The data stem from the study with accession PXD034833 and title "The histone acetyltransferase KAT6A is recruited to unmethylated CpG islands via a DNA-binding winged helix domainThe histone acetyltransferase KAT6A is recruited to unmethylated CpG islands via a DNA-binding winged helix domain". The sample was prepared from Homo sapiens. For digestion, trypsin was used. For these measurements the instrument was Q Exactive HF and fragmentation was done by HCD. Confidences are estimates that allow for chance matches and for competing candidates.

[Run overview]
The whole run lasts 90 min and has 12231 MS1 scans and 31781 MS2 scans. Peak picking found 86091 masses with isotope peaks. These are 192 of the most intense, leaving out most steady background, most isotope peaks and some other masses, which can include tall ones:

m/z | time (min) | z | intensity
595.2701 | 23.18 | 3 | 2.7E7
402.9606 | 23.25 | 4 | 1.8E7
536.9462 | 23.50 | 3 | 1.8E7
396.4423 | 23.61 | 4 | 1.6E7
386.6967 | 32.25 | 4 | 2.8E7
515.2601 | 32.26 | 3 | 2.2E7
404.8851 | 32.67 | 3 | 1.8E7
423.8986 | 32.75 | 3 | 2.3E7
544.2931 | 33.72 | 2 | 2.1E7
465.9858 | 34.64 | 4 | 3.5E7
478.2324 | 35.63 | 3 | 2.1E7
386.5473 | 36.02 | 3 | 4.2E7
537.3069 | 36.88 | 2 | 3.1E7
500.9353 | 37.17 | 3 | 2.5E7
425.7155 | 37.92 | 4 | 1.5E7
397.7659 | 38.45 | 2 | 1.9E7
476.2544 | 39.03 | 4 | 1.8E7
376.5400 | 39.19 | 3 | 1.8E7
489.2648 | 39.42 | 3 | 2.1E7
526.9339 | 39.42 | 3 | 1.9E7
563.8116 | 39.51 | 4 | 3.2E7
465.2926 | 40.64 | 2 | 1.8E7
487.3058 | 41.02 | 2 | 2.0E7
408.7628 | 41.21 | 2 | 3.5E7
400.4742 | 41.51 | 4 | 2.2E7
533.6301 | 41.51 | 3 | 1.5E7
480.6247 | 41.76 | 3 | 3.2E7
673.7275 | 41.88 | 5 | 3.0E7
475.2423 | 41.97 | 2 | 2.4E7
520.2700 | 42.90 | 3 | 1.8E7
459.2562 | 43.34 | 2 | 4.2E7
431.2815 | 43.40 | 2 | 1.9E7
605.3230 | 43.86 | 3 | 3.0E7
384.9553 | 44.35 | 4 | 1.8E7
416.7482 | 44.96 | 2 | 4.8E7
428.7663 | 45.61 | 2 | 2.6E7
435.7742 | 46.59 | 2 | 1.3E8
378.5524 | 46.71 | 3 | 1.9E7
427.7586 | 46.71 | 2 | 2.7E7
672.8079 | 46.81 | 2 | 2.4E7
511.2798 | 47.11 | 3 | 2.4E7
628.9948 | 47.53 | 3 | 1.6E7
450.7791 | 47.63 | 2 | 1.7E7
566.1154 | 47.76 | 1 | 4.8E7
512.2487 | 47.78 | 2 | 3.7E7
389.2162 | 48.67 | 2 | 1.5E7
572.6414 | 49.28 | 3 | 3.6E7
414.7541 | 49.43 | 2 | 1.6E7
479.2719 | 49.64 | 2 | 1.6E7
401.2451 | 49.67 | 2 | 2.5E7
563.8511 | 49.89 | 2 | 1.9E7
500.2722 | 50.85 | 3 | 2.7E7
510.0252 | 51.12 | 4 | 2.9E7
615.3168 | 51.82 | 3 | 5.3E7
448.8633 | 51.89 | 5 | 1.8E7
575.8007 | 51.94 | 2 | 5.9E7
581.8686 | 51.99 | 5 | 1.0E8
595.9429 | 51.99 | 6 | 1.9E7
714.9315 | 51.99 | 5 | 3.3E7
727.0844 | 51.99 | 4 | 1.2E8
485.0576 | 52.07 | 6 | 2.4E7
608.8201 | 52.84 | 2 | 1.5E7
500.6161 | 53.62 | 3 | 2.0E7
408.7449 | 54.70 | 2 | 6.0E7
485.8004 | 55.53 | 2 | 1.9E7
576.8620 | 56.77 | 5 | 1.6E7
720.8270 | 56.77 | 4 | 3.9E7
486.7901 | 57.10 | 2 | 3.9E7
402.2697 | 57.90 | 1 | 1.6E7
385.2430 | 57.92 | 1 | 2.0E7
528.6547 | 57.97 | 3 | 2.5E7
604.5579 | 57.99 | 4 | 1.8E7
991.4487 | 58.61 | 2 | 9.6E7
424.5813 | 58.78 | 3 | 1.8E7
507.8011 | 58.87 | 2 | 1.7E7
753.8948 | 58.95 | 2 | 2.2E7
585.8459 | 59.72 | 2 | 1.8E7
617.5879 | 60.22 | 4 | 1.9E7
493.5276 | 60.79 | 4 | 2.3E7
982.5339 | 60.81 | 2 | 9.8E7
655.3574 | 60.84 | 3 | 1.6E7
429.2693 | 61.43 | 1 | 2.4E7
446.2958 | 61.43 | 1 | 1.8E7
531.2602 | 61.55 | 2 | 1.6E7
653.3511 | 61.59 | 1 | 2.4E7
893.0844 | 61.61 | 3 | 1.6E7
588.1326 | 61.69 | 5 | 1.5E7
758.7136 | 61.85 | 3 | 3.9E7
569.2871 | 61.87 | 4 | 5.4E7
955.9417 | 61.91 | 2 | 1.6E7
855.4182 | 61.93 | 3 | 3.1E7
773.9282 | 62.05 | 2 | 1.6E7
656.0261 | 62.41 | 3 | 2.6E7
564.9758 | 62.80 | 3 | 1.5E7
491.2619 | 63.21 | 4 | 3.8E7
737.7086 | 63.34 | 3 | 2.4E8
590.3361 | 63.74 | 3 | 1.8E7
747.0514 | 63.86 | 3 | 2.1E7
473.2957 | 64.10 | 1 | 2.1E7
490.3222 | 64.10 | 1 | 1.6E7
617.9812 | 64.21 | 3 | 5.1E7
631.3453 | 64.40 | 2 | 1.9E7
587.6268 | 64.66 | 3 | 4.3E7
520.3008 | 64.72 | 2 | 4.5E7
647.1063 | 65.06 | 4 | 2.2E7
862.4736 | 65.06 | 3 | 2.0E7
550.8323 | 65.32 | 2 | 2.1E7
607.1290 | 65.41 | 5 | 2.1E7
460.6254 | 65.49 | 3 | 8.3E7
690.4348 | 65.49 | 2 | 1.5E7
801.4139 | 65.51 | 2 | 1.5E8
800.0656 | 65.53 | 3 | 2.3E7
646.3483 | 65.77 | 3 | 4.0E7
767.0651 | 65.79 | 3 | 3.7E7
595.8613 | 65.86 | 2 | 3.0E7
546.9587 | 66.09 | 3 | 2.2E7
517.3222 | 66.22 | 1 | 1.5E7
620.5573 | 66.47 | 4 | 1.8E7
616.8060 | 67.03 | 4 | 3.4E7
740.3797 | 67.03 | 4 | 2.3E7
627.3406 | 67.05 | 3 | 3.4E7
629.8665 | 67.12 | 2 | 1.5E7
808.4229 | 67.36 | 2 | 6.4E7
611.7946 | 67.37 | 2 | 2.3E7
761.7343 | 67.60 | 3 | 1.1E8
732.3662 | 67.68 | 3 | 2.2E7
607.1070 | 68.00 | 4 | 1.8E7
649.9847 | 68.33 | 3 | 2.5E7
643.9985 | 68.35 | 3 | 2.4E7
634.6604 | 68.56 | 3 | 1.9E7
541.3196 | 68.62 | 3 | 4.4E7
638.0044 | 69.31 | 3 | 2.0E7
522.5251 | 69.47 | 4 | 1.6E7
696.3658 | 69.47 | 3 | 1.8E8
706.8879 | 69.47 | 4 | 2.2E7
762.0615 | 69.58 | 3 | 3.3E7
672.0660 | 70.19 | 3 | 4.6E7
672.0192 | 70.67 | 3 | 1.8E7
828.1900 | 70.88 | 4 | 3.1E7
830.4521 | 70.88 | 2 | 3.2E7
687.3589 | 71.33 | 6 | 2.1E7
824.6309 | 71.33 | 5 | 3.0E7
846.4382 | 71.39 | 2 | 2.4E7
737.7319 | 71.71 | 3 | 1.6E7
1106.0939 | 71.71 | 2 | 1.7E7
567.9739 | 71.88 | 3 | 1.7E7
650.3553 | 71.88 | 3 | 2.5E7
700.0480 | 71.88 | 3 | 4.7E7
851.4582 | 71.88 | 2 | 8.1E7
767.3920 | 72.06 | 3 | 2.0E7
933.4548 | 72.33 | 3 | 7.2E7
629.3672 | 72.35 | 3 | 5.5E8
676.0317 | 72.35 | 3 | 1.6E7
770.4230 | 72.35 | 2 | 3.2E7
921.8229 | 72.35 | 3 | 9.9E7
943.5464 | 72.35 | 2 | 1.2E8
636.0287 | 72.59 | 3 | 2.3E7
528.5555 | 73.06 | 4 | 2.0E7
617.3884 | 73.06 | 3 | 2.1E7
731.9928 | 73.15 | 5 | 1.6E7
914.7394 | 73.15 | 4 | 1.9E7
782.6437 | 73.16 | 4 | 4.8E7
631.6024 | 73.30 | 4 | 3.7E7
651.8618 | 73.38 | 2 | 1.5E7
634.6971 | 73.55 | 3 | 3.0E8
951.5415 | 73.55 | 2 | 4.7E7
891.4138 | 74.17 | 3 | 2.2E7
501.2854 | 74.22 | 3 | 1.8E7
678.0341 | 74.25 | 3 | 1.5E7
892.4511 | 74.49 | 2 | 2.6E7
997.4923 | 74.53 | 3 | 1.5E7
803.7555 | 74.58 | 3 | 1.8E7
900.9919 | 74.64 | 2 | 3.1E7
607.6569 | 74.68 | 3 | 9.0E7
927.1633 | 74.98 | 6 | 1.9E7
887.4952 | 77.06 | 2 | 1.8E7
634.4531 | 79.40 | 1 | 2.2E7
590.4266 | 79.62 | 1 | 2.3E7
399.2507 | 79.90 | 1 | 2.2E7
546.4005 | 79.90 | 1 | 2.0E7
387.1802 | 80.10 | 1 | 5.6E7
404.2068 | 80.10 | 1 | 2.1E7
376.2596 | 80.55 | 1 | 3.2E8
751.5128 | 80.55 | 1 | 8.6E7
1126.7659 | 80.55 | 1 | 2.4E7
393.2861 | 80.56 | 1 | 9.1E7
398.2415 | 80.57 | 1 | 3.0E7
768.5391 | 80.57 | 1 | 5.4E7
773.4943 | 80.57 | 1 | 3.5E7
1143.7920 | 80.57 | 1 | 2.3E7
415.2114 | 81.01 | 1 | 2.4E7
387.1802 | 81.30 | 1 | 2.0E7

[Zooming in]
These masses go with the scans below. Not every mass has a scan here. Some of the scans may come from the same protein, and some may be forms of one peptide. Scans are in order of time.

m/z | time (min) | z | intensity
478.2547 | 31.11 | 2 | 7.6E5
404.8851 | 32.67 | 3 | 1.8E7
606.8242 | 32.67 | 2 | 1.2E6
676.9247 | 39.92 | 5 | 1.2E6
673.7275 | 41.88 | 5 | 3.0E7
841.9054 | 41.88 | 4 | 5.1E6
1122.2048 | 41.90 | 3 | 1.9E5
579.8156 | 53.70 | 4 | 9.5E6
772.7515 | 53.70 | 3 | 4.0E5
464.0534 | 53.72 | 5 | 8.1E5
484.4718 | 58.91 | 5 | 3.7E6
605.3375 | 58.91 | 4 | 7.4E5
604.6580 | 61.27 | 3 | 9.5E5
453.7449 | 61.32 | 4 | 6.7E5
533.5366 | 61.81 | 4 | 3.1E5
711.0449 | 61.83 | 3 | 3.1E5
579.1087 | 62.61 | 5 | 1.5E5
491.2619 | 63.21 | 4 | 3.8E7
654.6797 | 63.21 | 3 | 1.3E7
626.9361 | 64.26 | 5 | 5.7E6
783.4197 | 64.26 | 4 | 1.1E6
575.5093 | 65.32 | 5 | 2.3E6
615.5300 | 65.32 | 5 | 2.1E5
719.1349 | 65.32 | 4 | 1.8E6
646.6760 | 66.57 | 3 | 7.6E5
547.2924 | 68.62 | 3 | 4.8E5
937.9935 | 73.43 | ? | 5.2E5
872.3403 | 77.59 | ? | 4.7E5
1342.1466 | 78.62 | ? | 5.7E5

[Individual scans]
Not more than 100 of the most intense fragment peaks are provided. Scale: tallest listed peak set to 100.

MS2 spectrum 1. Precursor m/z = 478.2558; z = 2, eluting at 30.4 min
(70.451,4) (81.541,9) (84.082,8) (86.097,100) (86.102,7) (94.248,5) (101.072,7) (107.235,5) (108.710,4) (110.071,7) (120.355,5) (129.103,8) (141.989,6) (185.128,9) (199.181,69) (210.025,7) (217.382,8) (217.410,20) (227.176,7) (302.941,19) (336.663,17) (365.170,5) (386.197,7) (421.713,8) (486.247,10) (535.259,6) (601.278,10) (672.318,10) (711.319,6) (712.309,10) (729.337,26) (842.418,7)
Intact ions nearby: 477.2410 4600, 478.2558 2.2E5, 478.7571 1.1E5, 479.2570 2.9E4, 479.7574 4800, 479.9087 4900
Leading candidate: LIQDHMAK - 0.99
Protein: Histone acetyltransferase KAT6A (KAT6A, Q92794)
Peak labels: immonium K-NH3 (84.082), immonium L/I (86.097), immonium Q (101.072), immonium H (110.071), y1-H2O (129.103), a2 (199.181), b2 (227.176), y6++ (365.170), y7++ (421.713), y4 (486.247), y5 (601.278), y6-H2O (711.319), y6-NH3 (712.309), y6 (729.337), y7 (842.418)

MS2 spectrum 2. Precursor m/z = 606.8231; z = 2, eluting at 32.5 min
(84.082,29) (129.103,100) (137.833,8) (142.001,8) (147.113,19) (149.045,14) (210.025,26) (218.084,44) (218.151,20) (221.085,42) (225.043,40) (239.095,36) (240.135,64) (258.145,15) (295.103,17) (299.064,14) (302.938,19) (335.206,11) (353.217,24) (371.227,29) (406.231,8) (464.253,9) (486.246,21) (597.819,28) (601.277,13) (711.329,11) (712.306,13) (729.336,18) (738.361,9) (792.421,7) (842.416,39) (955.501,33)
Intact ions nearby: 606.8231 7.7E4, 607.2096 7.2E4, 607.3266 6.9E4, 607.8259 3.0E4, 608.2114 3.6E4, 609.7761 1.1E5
Against scan 1, this peptide measures about 257.13 Da heavier. The peaks in common include scan 1's y4, y5, y6 and y7.
Leading candidate: EKLIQDHMAK - 0.99
Protein: Histone acetyltransferase KAT6A (KAT6A, Q92794)
Peak labels: immonium K-NH3 (84.082), y1-H2O (129.103), y1 (147.113), y2 (218.151), b2-H2O (240.135), b2 (258.145), b3-H2O (353.217), b3 (371.227), y4 (486.246), precursor-H2O++ (597.819), y5 (601.277), y6-H2O (711.329), y6-NH3 (712.306), y6 (729.336), y7 (842.416), y8 (955.501)

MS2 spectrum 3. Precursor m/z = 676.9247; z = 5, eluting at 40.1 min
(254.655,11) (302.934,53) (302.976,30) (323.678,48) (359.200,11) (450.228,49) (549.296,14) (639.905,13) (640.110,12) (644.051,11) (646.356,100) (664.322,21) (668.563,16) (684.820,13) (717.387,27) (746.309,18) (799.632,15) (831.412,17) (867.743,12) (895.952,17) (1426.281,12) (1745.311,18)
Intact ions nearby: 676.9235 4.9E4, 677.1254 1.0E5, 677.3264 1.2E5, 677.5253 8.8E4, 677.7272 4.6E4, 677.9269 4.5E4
Leading candidate: SVSHENKEQDSYSVESEKKPEVM[Oxidation]APVSSTR - 0.60
Protein: Histone acetyltransferase KAT6A (KAT6A, Q92794), if the peptide is right
Peak labels: y6++ (323.678), y7++ (359.200), y4 (450.228), y5 (549.296), y6 (646.356), y7 (717.387), b13++ (746.309), y16++ (895.952)

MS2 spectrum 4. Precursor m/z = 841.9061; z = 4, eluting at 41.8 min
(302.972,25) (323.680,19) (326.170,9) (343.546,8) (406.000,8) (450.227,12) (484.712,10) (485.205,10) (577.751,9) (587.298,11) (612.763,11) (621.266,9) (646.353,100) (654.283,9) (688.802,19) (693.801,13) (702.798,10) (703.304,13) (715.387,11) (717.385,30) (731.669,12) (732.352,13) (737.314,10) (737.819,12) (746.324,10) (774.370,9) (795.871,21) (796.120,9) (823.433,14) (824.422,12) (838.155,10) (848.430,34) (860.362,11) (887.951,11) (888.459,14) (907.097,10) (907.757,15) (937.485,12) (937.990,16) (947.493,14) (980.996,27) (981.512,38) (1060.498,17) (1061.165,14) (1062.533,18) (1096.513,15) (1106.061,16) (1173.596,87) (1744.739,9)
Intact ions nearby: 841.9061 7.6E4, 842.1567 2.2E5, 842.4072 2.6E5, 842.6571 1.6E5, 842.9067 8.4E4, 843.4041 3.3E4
Leading candidate: SVSHENKEQDSYSVESEKKPEVMAPVSSTR - 0.90
Protein: Histone acetyltransferase KAT6A (KAT6A, Q92794)
Peak labels: y6++ (323.680), int. PEV (326.170), y4 (450.227), b10++ (577.751), y11++ (587.298), b11-NH3++ (612.763), b11++ (621.266), y6 (646.353), b6 (654.283), b12-H2O++ (693.801), b12++ (702.798), b12++ 13C (703.304), y13++ (715.387), y7 (717.385), b13-H2O++ (737.314), b13-NH3++ (737.819), b13++ (746.324), b14++ (795.871), y15++ (823.433), y8 (848.430), b15++ (860.362), y16++ (887.951), y16++ 13C (888.459), b24+++ (907.097), y17++ (937.485), y17++ 13C (937.990), y9 (947.493), y18++ (980.996), y19++ (1062.533), b19++ (1096.513), y20++ (1106.061), y11 (1173.596)

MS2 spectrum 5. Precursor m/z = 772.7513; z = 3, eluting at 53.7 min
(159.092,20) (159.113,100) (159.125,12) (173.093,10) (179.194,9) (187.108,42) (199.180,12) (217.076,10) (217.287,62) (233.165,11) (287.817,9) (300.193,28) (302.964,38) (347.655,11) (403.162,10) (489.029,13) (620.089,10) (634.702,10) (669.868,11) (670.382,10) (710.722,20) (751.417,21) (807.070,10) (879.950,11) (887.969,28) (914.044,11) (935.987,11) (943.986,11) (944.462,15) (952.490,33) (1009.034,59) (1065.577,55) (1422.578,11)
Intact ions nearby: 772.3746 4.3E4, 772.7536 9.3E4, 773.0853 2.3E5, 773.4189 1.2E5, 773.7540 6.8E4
Leading candidate: SVILEC[Carbamidomethyl]LYHQNDKQISIKK - 0.90
Protein: Histone acetyltransferase KAT6A (KAT6A, Q92794)
Peak labels: a2 (159.113), b2 (187.108), b3 (300.193), int. LEC[Carbamidomethyl] (403.162), y17+++ (710.722), y12++ (751.417), y14++ (887.969), y15-NH3++ (943.986), y15++ (952.490), y16++ (1009.034), y17++ (1065.577)

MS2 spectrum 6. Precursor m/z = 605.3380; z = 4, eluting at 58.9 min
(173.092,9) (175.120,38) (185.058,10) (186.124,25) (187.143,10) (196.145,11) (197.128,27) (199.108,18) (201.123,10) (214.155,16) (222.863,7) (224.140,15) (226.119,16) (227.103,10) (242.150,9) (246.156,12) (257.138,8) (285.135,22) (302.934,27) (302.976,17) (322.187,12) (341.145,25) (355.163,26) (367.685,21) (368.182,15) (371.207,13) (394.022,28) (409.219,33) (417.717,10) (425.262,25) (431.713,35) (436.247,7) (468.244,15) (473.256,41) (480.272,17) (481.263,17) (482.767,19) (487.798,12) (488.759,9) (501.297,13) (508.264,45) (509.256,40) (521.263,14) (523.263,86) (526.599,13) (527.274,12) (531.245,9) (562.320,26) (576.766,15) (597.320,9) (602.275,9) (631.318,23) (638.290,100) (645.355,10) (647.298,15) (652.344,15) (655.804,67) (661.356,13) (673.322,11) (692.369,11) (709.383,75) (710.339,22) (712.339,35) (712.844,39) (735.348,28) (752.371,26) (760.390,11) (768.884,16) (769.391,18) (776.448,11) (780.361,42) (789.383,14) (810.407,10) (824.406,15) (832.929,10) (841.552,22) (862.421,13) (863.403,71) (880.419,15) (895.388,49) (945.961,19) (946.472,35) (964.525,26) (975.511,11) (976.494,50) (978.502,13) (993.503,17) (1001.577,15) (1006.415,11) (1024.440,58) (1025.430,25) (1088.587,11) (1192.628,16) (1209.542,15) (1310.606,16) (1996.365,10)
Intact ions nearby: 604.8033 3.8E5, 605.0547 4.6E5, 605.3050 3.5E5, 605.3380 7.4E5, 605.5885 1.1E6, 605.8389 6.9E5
Leading candidate: KLSKLTGIC[Carbamidomethyl]PQDITSTLHHLR - 0.90
Protein: Histone acetyltransferase KAT6A (KAT6A, Q92794)
Peak labels: y1 (175.120), y8+++ (322.187), y3 (425.262), y12+++ (473.256), y8++ (482.767), b9++ (501.297), y13+++ (526.599), y4 (562.320), y11-NH3++ (652.344), y12++ (709.383), y6 (776.448), y13++ (789.383), b8 (841.552), y8 (964.525), b9 (1001.577), y10 (1192.628)

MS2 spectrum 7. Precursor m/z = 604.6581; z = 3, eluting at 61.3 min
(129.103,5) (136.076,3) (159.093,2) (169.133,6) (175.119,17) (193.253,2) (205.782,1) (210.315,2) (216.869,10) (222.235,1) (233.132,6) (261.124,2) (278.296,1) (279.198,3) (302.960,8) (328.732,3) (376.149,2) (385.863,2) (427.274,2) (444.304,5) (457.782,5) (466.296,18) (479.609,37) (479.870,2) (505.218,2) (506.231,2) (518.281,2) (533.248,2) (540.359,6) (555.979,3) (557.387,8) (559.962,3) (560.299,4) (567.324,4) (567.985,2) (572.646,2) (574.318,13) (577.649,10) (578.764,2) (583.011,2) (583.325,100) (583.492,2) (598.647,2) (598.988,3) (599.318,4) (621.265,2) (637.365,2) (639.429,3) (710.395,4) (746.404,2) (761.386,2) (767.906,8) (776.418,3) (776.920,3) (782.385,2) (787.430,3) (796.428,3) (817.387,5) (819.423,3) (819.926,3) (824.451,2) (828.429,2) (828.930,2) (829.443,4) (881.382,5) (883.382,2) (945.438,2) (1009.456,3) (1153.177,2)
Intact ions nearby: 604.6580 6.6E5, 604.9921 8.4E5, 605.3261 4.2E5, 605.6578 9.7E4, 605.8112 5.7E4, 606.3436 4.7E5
Leading candidate: M[Oxidation]LDFRSDQFVIIRR - 0.99
Protein: Histone acetyltransferase KAT6A (KAT6A, Q92794)
Peak labels: y1 (175.119), a2 (233.132), b2 (261.124), y4++ (279.198), y5++ (328.732), b3 (376.149), y3-NH3 (427.274), y3 (444.304), y7-NH3++ (457.782), y7++ (466.296), y11+++ (479.609), b8++ (505.218), y4-NH3 (540.359), y4 (557.387), y9++ (567.324), b9++ (578.764), precursor-CH4SO+++ (583.325), precursor-H2O+++ (598.647), precursor-NH3+++ (598.988), precursor-NH3+++ 13C (599.318), y5-NH3 (639.429), y11-NH3++ (710.395), y12-NH3++ (767.906), y12++ (776.418), y12++ 13C (776.920), b7-CH4SO (817.387), b13++ (819.423), b13++ 13C (819.926), y13-NH3++ (824.451), b7 (881.382), b8-CH4SO (945.438), b8 (1009.456)

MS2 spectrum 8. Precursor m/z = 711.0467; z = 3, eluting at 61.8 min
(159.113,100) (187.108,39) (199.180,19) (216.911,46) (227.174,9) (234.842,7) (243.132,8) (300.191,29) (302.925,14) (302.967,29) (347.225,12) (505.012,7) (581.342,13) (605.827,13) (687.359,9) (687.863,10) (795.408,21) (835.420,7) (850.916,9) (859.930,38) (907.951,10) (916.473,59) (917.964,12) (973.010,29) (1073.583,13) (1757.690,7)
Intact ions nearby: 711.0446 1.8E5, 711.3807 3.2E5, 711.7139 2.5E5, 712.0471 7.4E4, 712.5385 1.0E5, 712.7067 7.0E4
Relative to scan 5, this peptide measures about 185.11 Da lighter. The peaks in common include that scan's b2 and b3. Shifted by that mass, divided by the ion's charge: that scan's y14++ to 795.408 (y13++ here), y15++ to 859.930 (y14++ here), y16++ to 916.473 (y15++ here), y17++ to 973.010 (y16++ here).
Leading candidate: SVILECLYHQNDKQISIK - 0.90
Protein: Histone acetyltransferase KAT6A (KAT6A, Q92794)
Peak labels: a2 (159.113), b2 (187.108), int. IL-CO (199.180), int. IL (227.174), int. LE (243.132), b3 (300.191), y3 (347.225), y10++ (605.827), y11++ (687.359), y11++ 13C (687.863), y13++ (795.408), y14-H2O++ (850.916), y14++ (859.930), y15-NH3++ (907.951), y15++ (916.473), y16++ (973.010), y9 (1073.583)

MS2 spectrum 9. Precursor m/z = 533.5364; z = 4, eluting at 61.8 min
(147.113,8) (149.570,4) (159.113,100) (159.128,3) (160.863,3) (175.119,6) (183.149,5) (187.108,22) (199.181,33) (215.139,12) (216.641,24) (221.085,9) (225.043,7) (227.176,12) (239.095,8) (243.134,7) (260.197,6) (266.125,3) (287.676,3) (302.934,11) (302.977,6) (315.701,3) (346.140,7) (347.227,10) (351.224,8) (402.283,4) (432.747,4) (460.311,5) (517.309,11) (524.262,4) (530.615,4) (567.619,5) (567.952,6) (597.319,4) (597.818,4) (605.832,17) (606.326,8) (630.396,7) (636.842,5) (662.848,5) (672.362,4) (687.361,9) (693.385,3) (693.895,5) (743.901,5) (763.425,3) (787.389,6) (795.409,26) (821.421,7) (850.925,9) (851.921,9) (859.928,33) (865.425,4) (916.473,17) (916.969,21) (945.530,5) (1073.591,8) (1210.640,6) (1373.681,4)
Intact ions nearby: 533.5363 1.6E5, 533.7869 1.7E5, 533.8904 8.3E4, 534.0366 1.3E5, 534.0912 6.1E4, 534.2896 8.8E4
Same neutral mass as scan 8, at another charge and at about the same time. The peaks in common include that scan's b2, y3, y9, y10++, y11++, y13++, y14++ and y15++.
Leading candidate: SVILECLYHQNDKQISIK - 0.99
Protein: Histone acetyltransferase KAT6A (KAT6A, Q92794)
Peak labels: y1 (147.113), a2 (159.113), b2 (187.108), int. IL-CO (199.181), int. LE-CO (215.139), int. IL (227.176), int. LE (243.134), y2 (260.197), int. HQ (266.125), int. LEC (346.140), y3 (347.227), y4 (460.311), y13+++ (530.615), y10-NH3++ (597.319), y10-NH3++ 13C (597.818), y10++ (605.832), y11++ (687.361), y12++ (743.901), y13++ (795.409), y14-H2O++ (850.925), y14++ (859.928), y15++ (916.473), y15++ 13C (916.969), y8 (945.530), y9 (1073.591), y10 (1210.640)

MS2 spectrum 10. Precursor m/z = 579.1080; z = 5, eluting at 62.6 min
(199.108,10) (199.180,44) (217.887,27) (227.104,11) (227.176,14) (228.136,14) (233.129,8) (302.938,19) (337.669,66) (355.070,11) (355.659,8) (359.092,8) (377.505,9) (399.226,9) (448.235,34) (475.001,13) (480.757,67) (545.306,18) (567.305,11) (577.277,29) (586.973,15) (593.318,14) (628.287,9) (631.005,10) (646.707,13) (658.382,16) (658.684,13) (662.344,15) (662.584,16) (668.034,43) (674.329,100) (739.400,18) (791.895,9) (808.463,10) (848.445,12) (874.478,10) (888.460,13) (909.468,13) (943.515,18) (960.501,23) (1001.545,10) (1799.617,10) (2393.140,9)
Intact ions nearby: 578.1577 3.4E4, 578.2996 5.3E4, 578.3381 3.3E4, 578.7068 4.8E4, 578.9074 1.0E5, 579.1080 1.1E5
Leading candidate: LIQDHM[Oxidation]AKLQLNLRPVDVDPEC[Carbamidomethyl]LR via the M+2 peak - 0.90
Protein: Histone acetyltransferase KAT6A (KAT6A, Q92794)
Peak labels: int. PE-CO (199.108), a2 (199.180), int. PE (227.104), b2 (227.176), int. LN (228.136), y5++ (337.669), y3 (448.235), y4 (577.277), b17+++ (668.034), y5 (674.329), b19+++ (739.400), y13++ (791.895), y14++ (848.445), y22+++ (888.460), y16-NH3++ (960.501), b17++ (1001.545)

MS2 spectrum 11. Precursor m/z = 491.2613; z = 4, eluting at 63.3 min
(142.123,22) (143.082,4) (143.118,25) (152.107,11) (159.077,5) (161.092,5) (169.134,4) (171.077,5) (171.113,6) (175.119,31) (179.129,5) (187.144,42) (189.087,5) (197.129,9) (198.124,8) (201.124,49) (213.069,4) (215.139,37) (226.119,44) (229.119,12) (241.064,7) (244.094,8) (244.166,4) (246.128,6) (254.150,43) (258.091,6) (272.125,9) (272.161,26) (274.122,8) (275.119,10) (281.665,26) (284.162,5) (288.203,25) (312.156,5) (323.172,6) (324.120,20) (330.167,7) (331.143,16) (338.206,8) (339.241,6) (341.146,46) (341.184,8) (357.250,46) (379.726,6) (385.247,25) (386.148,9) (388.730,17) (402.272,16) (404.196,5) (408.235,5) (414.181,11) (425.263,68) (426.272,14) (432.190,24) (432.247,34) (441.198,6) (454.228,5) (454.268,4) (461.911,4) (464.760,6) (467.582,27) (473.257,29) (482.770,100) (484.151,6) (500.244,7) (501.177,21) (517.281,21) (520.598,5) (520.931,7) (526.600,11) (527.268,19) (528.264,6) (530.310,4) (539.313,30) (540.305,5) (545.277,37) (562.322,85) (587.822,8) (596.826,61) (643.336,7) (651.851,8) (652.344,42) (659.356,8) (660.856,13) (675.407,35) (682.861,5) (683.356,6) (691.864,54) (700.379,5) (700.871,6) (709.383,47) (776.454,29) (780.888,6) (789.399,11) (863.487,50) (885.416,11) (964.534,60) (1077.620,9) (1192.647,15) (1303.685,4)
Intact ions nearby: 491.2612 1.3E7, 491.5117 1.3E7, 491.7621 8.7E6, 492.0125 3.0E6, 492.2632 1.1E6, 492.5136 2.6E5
Compared with scan 6, this peptide measures about 456.31 Da lighter. Recurring here: scan 6's y6, y8, y8++, y10, y12++, y12+++, y13++ and y13+++. Moved by the same mass: that scan's b8 to 385.247 (b4 here), b9 to 545.277 (b5 here).
Leading candidate: LTGIC[Carbamidomethyl]PQDITSTLHHLR - 0.99
Protein: Histone acetyltransferase KAT6A (KAT6A, Q92794)
Peak labels: int. GI-CO (143.118), int. TG (159.077), int. TS-CO (161.092), int. TS-H2O (171.077), int. GI (171.113), y1 (175.119), a2 (187.144), int. TS (189.087), b2-H2O (197.129), int. PQ-CO (198.124), int. DI-CO (201.124), b2 (215.139), int. PQ (226.119), int. DI (229.119), int. QD (244.094), a3 (244.166), int. IC[Carbamidomethyl]-CO (246.128), b3-H2O (254.150), int. C[Carbamidomethyl]P (258.091), b3 (272.161), int. IC[Carbamidomethyl] (274.122), y4++ (281.665), y2 (288.203), int. DIT-H2O (312.156), int. DIT (330.167), int. GIC[Carbamidomethyl] (331.143), y5++ (338.206), int. PQD (341.146), a4 (357.250), y6-H2O++ (379.726), b4 (385.247), int. C[Carbamidomethyl]PQ (386.148), y6++ (388.730), y3-NH3 (408.235), y3 (425.263), int. TGIC[Carbamidomethyl] (432.190), y7++ (432.247), int. PQDI (454.228), y12+++ (473.257), y8++ (482.770), int. C[Carbamidomethyl]PQD (501.177), a5 (517.281), y13+++ (526.600), b5-H2O (527.268), y9-H2O++ (530.310), y9++ (539.313), b5 (545.277), y4 (562.322), y10-H2O++ (587.822), y10++ (596.826), y11-H2O++ (651.851), y11-NH3++ (652.344), y11++ (660.856), y5 (675.407), y12-H2O++ (700.379), y12-NH3++ (700.871), y12++ (709.383), y6 (776.454), y13-NH3++ (780.888), y13++ (789.399), y7 (863.487), b8 (885.416), y8 (964.534), y9 (1077.620), y10 (1192.647), y11-NH3 (1303.685)

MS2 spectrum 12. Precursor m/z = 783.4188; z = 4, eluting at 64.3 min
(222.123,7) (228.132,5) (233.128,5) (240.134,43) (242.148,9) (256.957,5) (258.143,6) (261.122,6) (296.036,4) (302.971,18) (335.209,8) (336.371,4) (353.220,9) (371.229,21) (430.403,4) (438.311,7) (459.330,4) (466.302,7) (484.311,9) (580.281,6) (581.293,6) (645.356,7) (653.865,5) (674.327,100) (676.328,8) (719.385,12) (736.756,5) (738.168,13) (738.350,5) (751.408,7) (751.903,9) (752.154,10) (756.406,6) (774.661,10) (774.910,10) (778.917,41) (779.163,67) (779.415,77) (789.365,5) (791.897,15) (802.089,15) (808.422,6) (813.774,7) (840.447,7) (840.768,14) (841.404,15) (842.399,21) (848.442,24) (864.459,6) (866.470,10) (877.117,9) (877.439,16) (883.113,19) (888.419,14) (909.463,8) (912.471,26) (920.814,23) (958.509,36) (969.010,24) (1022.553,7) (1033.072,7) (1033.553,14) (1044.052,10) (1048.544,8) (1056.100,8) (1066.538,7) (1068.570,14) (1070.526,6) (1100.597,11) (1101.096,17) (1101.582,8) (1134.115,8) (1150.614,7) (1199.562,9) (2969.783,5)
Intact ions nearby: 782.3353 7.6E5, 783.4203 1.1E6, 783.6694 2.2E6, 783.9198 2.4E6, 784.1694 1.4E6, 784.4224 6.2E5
Leading candidate: EKLIQDHMAKLQLNLRPVDVDPEC[Carbamidomethyl]LR - 0.99
Protein: Histone acetyltransferase KAT6A (KAT6A, Q92794)
Peak labels: int. LN (228.132), b2-H2O (240.134), int. IQ (242.148), b2 (258.143), b3-H2O (353.220), b3 (371.229), b4-H2O (466.302), b4 (484.311), b11-H2O++ (645.356), y5 (674.327), y19+++ (756.406), precursor-H2O++++ (778.917), precursor-NH3++++ (779.163), precursor-NH3++++ 13C (779.415), y6 (789.365), y13++ (791.897), y20+++ (802.089), y21+++ (840.447), y14++ (848.442), b7 (864.459), y22+++ (883.113), y7 (888.419), y15++ (912.471), y23+++ (920.814), y24+++ (958.509), y16++ (969.010), y17++ (1033.072), b9-H2O (1048.544), b18-NH3++ (1056.100), b9 (1066.538), y18++ (1068.570), y19++ (1134.115), y10 (1199.562)

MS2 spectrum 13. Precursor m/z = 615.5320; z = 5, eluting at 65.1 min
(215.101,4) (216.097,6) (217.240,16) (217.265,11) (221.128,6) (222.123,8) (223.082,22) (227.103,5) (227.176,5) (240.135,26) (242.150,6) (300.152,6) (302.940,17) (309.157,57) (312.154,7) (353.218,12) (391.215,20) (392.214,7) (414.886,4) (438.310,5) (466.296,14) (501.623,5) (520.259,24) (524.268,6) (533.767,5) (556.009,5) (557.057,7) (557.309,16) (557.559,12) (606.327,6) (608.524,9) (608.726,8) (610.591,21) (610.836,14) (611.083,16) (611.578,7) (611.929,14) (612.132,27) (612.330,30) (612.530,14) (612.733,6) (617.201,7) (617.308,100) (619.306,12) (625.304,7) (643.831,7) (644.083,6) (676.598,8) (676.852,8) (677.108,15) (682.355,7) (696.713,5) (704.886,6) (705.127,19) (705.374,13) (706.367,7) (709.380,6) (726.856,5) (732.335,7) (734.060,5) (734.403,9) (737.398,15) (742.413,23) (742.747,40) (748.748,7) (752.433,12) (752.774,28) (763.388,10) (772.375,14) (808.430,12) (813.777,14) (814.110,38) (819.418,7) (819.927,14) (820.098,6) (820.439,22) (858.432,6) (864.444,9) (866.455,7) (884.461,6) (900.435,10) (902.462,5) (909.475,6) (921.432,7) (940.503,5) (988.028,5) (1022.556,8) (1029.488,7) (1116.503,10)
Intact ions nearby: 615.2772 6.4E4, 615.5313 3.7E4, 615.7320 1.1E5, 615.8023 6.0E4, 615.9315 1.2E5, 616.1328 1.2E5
Relative to scan 12, the neutral mass is about 57.02 Da lighter. Recurring here: that scan's b7. Moved by the same mass, divided by the ion's charge: that scan's y5 to 617.308, y6 to 732.335, y13++ to 763.388, y14++ to 819.927, y16++ to 940.503.
Leading candidate: EKLIQDHMAKLQLNLRPVDVDPECLR - 0.90
Protein: Histone acetyltransferase KAT6A (KAT6A, Q92794)
Peak labels: b2-H2O (240.135), y5-H2O++ (300.152), y5++ (309.157), int. PVD (312.154), b3-H2O (353.218), y3 (391.215), b4-H2O (466.296), y4 (520.259), b9++ (533.767), precursor-H2O^5 (611.929), precursor-NH3^5 (612.132), precursor-NH3^5 13C (612.330), precursor-NH3^5 13C2 (612.530), precursor-NH3^5 13C3 (612.733), y5 (617.308), y12++ (706.367), b6-H2O (709.380), y6 (732.335), y19+++ (737.398), y13++ (763.388), y14++ (819.927), b7 (864.444), y16++ (940.503)

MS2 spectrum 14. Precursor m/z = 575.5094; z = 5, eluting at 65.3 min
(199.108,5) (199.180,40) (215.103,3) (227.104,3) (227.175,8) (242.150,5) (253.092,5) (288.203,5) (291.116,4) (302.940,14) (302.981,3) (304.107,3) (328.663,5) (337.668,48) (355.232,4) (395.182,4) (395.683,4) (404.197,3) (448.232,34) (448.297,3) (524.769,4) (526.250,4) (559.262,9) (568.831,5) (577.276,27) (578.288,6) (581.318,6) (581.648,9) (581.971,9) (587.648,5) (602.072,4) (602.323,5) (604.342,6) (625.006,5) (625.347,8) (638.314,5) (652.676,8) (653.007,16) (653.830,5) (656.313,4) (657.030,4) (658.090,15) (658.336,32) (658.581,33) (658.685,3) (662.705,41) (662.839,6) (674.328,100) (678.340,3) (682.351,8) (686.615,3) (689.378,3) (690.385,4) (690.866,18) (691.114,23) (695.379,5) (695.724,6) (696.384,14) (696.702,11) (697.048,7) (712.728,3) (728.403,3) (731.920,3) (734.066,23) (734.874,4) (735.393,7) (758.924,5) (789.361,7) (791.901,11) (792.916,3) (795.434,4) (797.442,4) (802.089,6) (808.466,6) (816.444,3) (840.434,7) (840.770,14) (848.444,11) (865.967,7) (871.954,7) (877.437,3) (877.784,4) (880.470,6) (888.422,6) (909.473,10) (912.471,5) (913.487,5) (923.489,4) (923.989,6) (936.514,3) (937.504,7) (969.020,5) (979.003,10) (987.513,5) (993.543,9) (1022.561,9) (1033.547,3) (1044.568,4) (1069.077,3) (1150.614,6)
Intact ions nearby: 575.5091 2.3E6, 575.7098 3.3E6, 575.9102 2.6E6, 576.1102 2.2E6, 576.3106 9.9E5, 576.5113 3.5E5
Compared with scan 12, this peptide measures about 257.14 Da lighter. Shared peaks include scan 12's y6, y7, y13++, y14++, y15++, y16++, y20+++ and y21+++. Moved by the same mass: scan 12's b4 to 227.175 (b2 here).
Leading candidate: LIQDHMAKLQLNLRPVDVDPEC[Carbamidomethyl]LR - 0.99
Protein: Histone acetyltransferase KAT6A (KAT6A, Q92794)
Peak labels: int. PE-CO (199.108), a2 (199.180), int. VD (215.103), int. PE (227.104), b2 (227.175), int. IQ (242.150), int. DH (253.092), y2 (288.203), y5-H2O++ (328.663), y5++ (337.668), b3 (355.232), y6++ (395.182), y3 (448.232), int. PVDVD (526.250), y4-H2O (559.262), y4 (577.276), y5-H2O (656.313), b17+++ (662.705), y5 (674.328), y11++ (678.340), b18+++ (695.724), y18+++ (712.728), b19+++ (734.066), y12++ (734.874), y6 (789.361), y13++ (791.901), y20+++ (802.089), y21+++ (840.434), y21+++ 13C (840.770), y14++ (848.444), y7 (888.422), y15++ (912.471), y16++ (969.020), b17++ (993.543), b9-NH3 (1033.547)

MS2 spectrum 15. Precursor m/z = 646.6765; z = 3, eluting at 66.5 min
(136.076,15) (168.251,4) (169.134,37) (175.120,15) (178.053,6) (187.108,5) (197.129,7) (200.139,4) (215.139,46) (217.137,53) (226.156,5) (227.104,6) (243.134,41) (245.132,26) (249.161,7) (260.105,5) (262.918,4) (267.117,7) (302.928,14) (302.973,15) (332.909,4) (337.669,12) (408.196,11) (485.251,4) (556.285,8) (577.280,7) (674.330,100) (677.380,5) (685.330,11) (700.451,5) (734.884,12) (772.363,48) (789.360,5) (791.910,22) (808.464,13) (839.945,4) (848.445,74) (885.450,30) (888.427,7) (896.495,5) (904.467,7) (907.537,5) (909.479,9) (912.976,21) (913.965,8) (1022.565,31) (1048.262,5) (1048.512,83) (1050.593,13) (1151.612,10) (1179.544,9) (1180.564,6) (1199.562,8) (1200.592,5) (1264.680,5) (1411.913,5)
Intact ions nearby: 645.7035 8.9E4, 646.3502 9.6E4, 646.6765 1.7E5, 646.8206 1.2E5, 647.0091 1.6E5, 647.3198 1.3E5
Compared with scan 14, the neutral mass is about 935.50 Da lighter. Shared peaks include that scan's y4, y5, y5++, y6, y7, y12++, y13++ and y14++.
Leading candidate: LQ[Deamidated]LNLRPVDVDPEC[Carbamidomethyl]LR - 0.99
Protein: Histone acetyltransferase KAT6A (KAT6A, Q92794)
Peak labels: int. PV-CO (169.134), y1 (175.120), int. PV (197.129), a2 (215.139), int. PE (227.104), b2 (243.134), y5++ (337.669), y4 (577.280), y5 (674.330), y12++ (734.884), y6 (789.360), y13++ (791.910), y14-NH3++ (839.945), y14++ (848.445), y7 (888.427), y15-NH3++ (904.467), y15++ (912.976), b9 (1050.593), y10 (1199.562), b11 (1264.680)

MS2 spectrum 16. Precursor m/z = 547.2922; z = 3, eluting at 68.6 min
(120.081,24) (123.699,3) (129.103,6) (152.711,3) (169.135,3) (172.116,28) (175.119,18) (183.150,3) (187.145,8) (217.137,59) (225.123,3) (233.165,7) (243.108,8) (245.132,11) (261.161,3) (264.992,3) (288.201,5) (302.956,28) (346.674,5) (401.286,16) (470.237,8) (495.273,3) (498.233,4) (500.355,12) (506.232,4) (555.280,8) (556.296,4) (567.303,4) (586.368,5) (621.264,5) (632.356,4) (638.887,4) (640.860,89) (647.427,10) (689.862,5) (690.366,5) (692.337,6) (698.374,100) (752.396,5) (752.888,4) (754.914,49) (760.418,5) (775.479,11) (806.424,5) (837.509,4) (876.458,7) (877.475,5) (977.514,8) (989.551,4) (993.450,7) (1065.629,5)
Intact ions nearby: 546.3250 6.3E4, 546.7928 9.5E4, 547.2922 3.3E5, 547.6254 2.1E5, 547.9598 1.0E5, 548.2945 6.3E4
Leading candidate: MLDFRSDQFVIIR - 0.99
Protein: Histone acetyltransferase KAT6A (KAT6A, Q92794)
Peak labels: immonium F (120.081), y1 (175.119), a2 (217.137), b2 (245.132), y2 (288.201), y3 (401.286), y4 (500.355), int. DFRS (506.232), y10++ (640.860), y5 (647.427), y11-NH3++ (689.862), y11-NH3++ 13C (690.366), y11++ (698.374), y12++ (754.914), y6 (775.479), b8 (993.450)

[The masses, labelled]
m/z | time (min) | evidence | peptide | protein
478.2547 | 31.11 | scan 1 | LIQDHMAK | KAT6A
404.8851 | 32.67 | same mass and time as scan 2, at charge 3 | EKLIQDHMAK | KAT6A
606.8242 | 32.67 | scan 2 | EKLIQDHMAK | KAT6A
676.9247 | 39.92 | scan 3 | SVSHENKEQDSYSVESEKKPEVM[Oxidation]APVSSTR (uncertain) | KAT6A, if the peptide is right
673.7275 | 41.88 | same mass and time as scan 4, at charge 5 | SVSHENKEQDSYSVESEKKPEVMAPVSSTR | KAT6A
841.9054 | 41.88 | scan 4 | SVSHENKEQDSYSVESEKKPEVMAPVSSTR | KAT6A
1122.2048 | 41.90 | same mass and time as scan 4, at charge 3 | SVSHENKEQDSYSVESEKKPEVMAPVSSTR | KAT6A
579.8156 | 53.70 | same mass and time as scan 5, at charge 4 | SVILEC[Carbamidomethyl]LYHQNDKQISIKK | KAT6A
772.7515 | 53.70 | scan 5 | SVILEC[Carbamidomethyl]LYHQNDKQISIKK | KAT6A
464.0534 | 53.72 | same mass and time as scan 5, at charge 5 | SVILEC[Carbamidomethyl]LYHQNDKQISIKK | KAT6A
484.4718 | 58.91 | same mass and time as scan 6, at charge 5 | KLSKLTGIC[Carbamidomethyl]PQDITSTLHHLR | KAT6A
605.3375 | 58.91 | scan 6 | KLSKLTGIC[Carbamidomethyl]PQDITSTLHHLR | KAT6A
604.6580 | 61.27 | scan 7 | M[Oxidation]LDFRSDQFVIIRR | KAT6A
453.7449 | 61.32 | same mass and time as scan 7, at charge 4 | M[Oxidation]LDFRSDQFVIIRR | KAT6A
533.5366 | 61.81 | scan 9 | SVILECLYHQNDKQISIK | KAT6A
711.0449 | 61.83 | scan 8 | SVILECLYHQNDKQISIK | KAT6A
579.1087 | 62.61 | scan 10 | LIQDHM[Oxidation]AKLQLNLRPVDVDPEC[Carbamidomethyl]LR via the M+2 peak | KAT6A
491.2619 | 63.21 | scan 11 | LTGIC[Carbamidomethyl]PQDITSTLHHLR | KAT6A
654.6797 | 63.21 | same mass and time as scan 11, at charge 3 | LTGIC[Carbamidomethyl]PQDITSTLHHLR | KAT6A
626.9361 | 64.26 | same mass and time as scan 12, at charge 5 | EKLIQDHMAKLQLNLRPVDVDPEC[Carbamidomethyl]LR | KAT6A
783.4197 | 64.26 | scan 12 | EKLIQDHMAKLQLNLRPVDVDPEC[Carbamidomethyl]LR | KAT6A
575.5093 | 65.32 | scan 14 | LIQDHMAKLQLNLRPVDVDPEC[Carbamidomethyl]LR | KAT6A
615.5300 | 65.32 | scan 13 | EKLIQDHMAKLQLNLRPVDVDPECLR | KAT6A
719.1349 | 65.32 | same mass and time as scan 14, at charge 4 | LIQDHMAKLQLNLRPVDVDPEC[Carbamidomethyl]LR | KAT6A
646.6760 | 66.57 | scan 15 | LQ[Deamidated]LNLRPVDVDPEC[Carbamidomethyl]LR | KAT6A
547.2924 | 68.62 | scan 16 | MLDFRSDQFVIIR | KAT6A
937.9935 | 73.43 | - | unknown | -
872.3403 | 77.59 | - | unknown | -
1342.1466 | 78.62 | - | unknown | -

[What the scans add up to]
- Scans 1, 2, 4, 5, 6, 7, 8, 9, 10, 11, 12, 13, 14, 15 and 16: 12 peptides of Histone acetyltransferase KAT6A (KAT6A, Q92794). These scans cover residues 697-775 and 816-845 of its 2004 residues. Scan 3 may belong here too.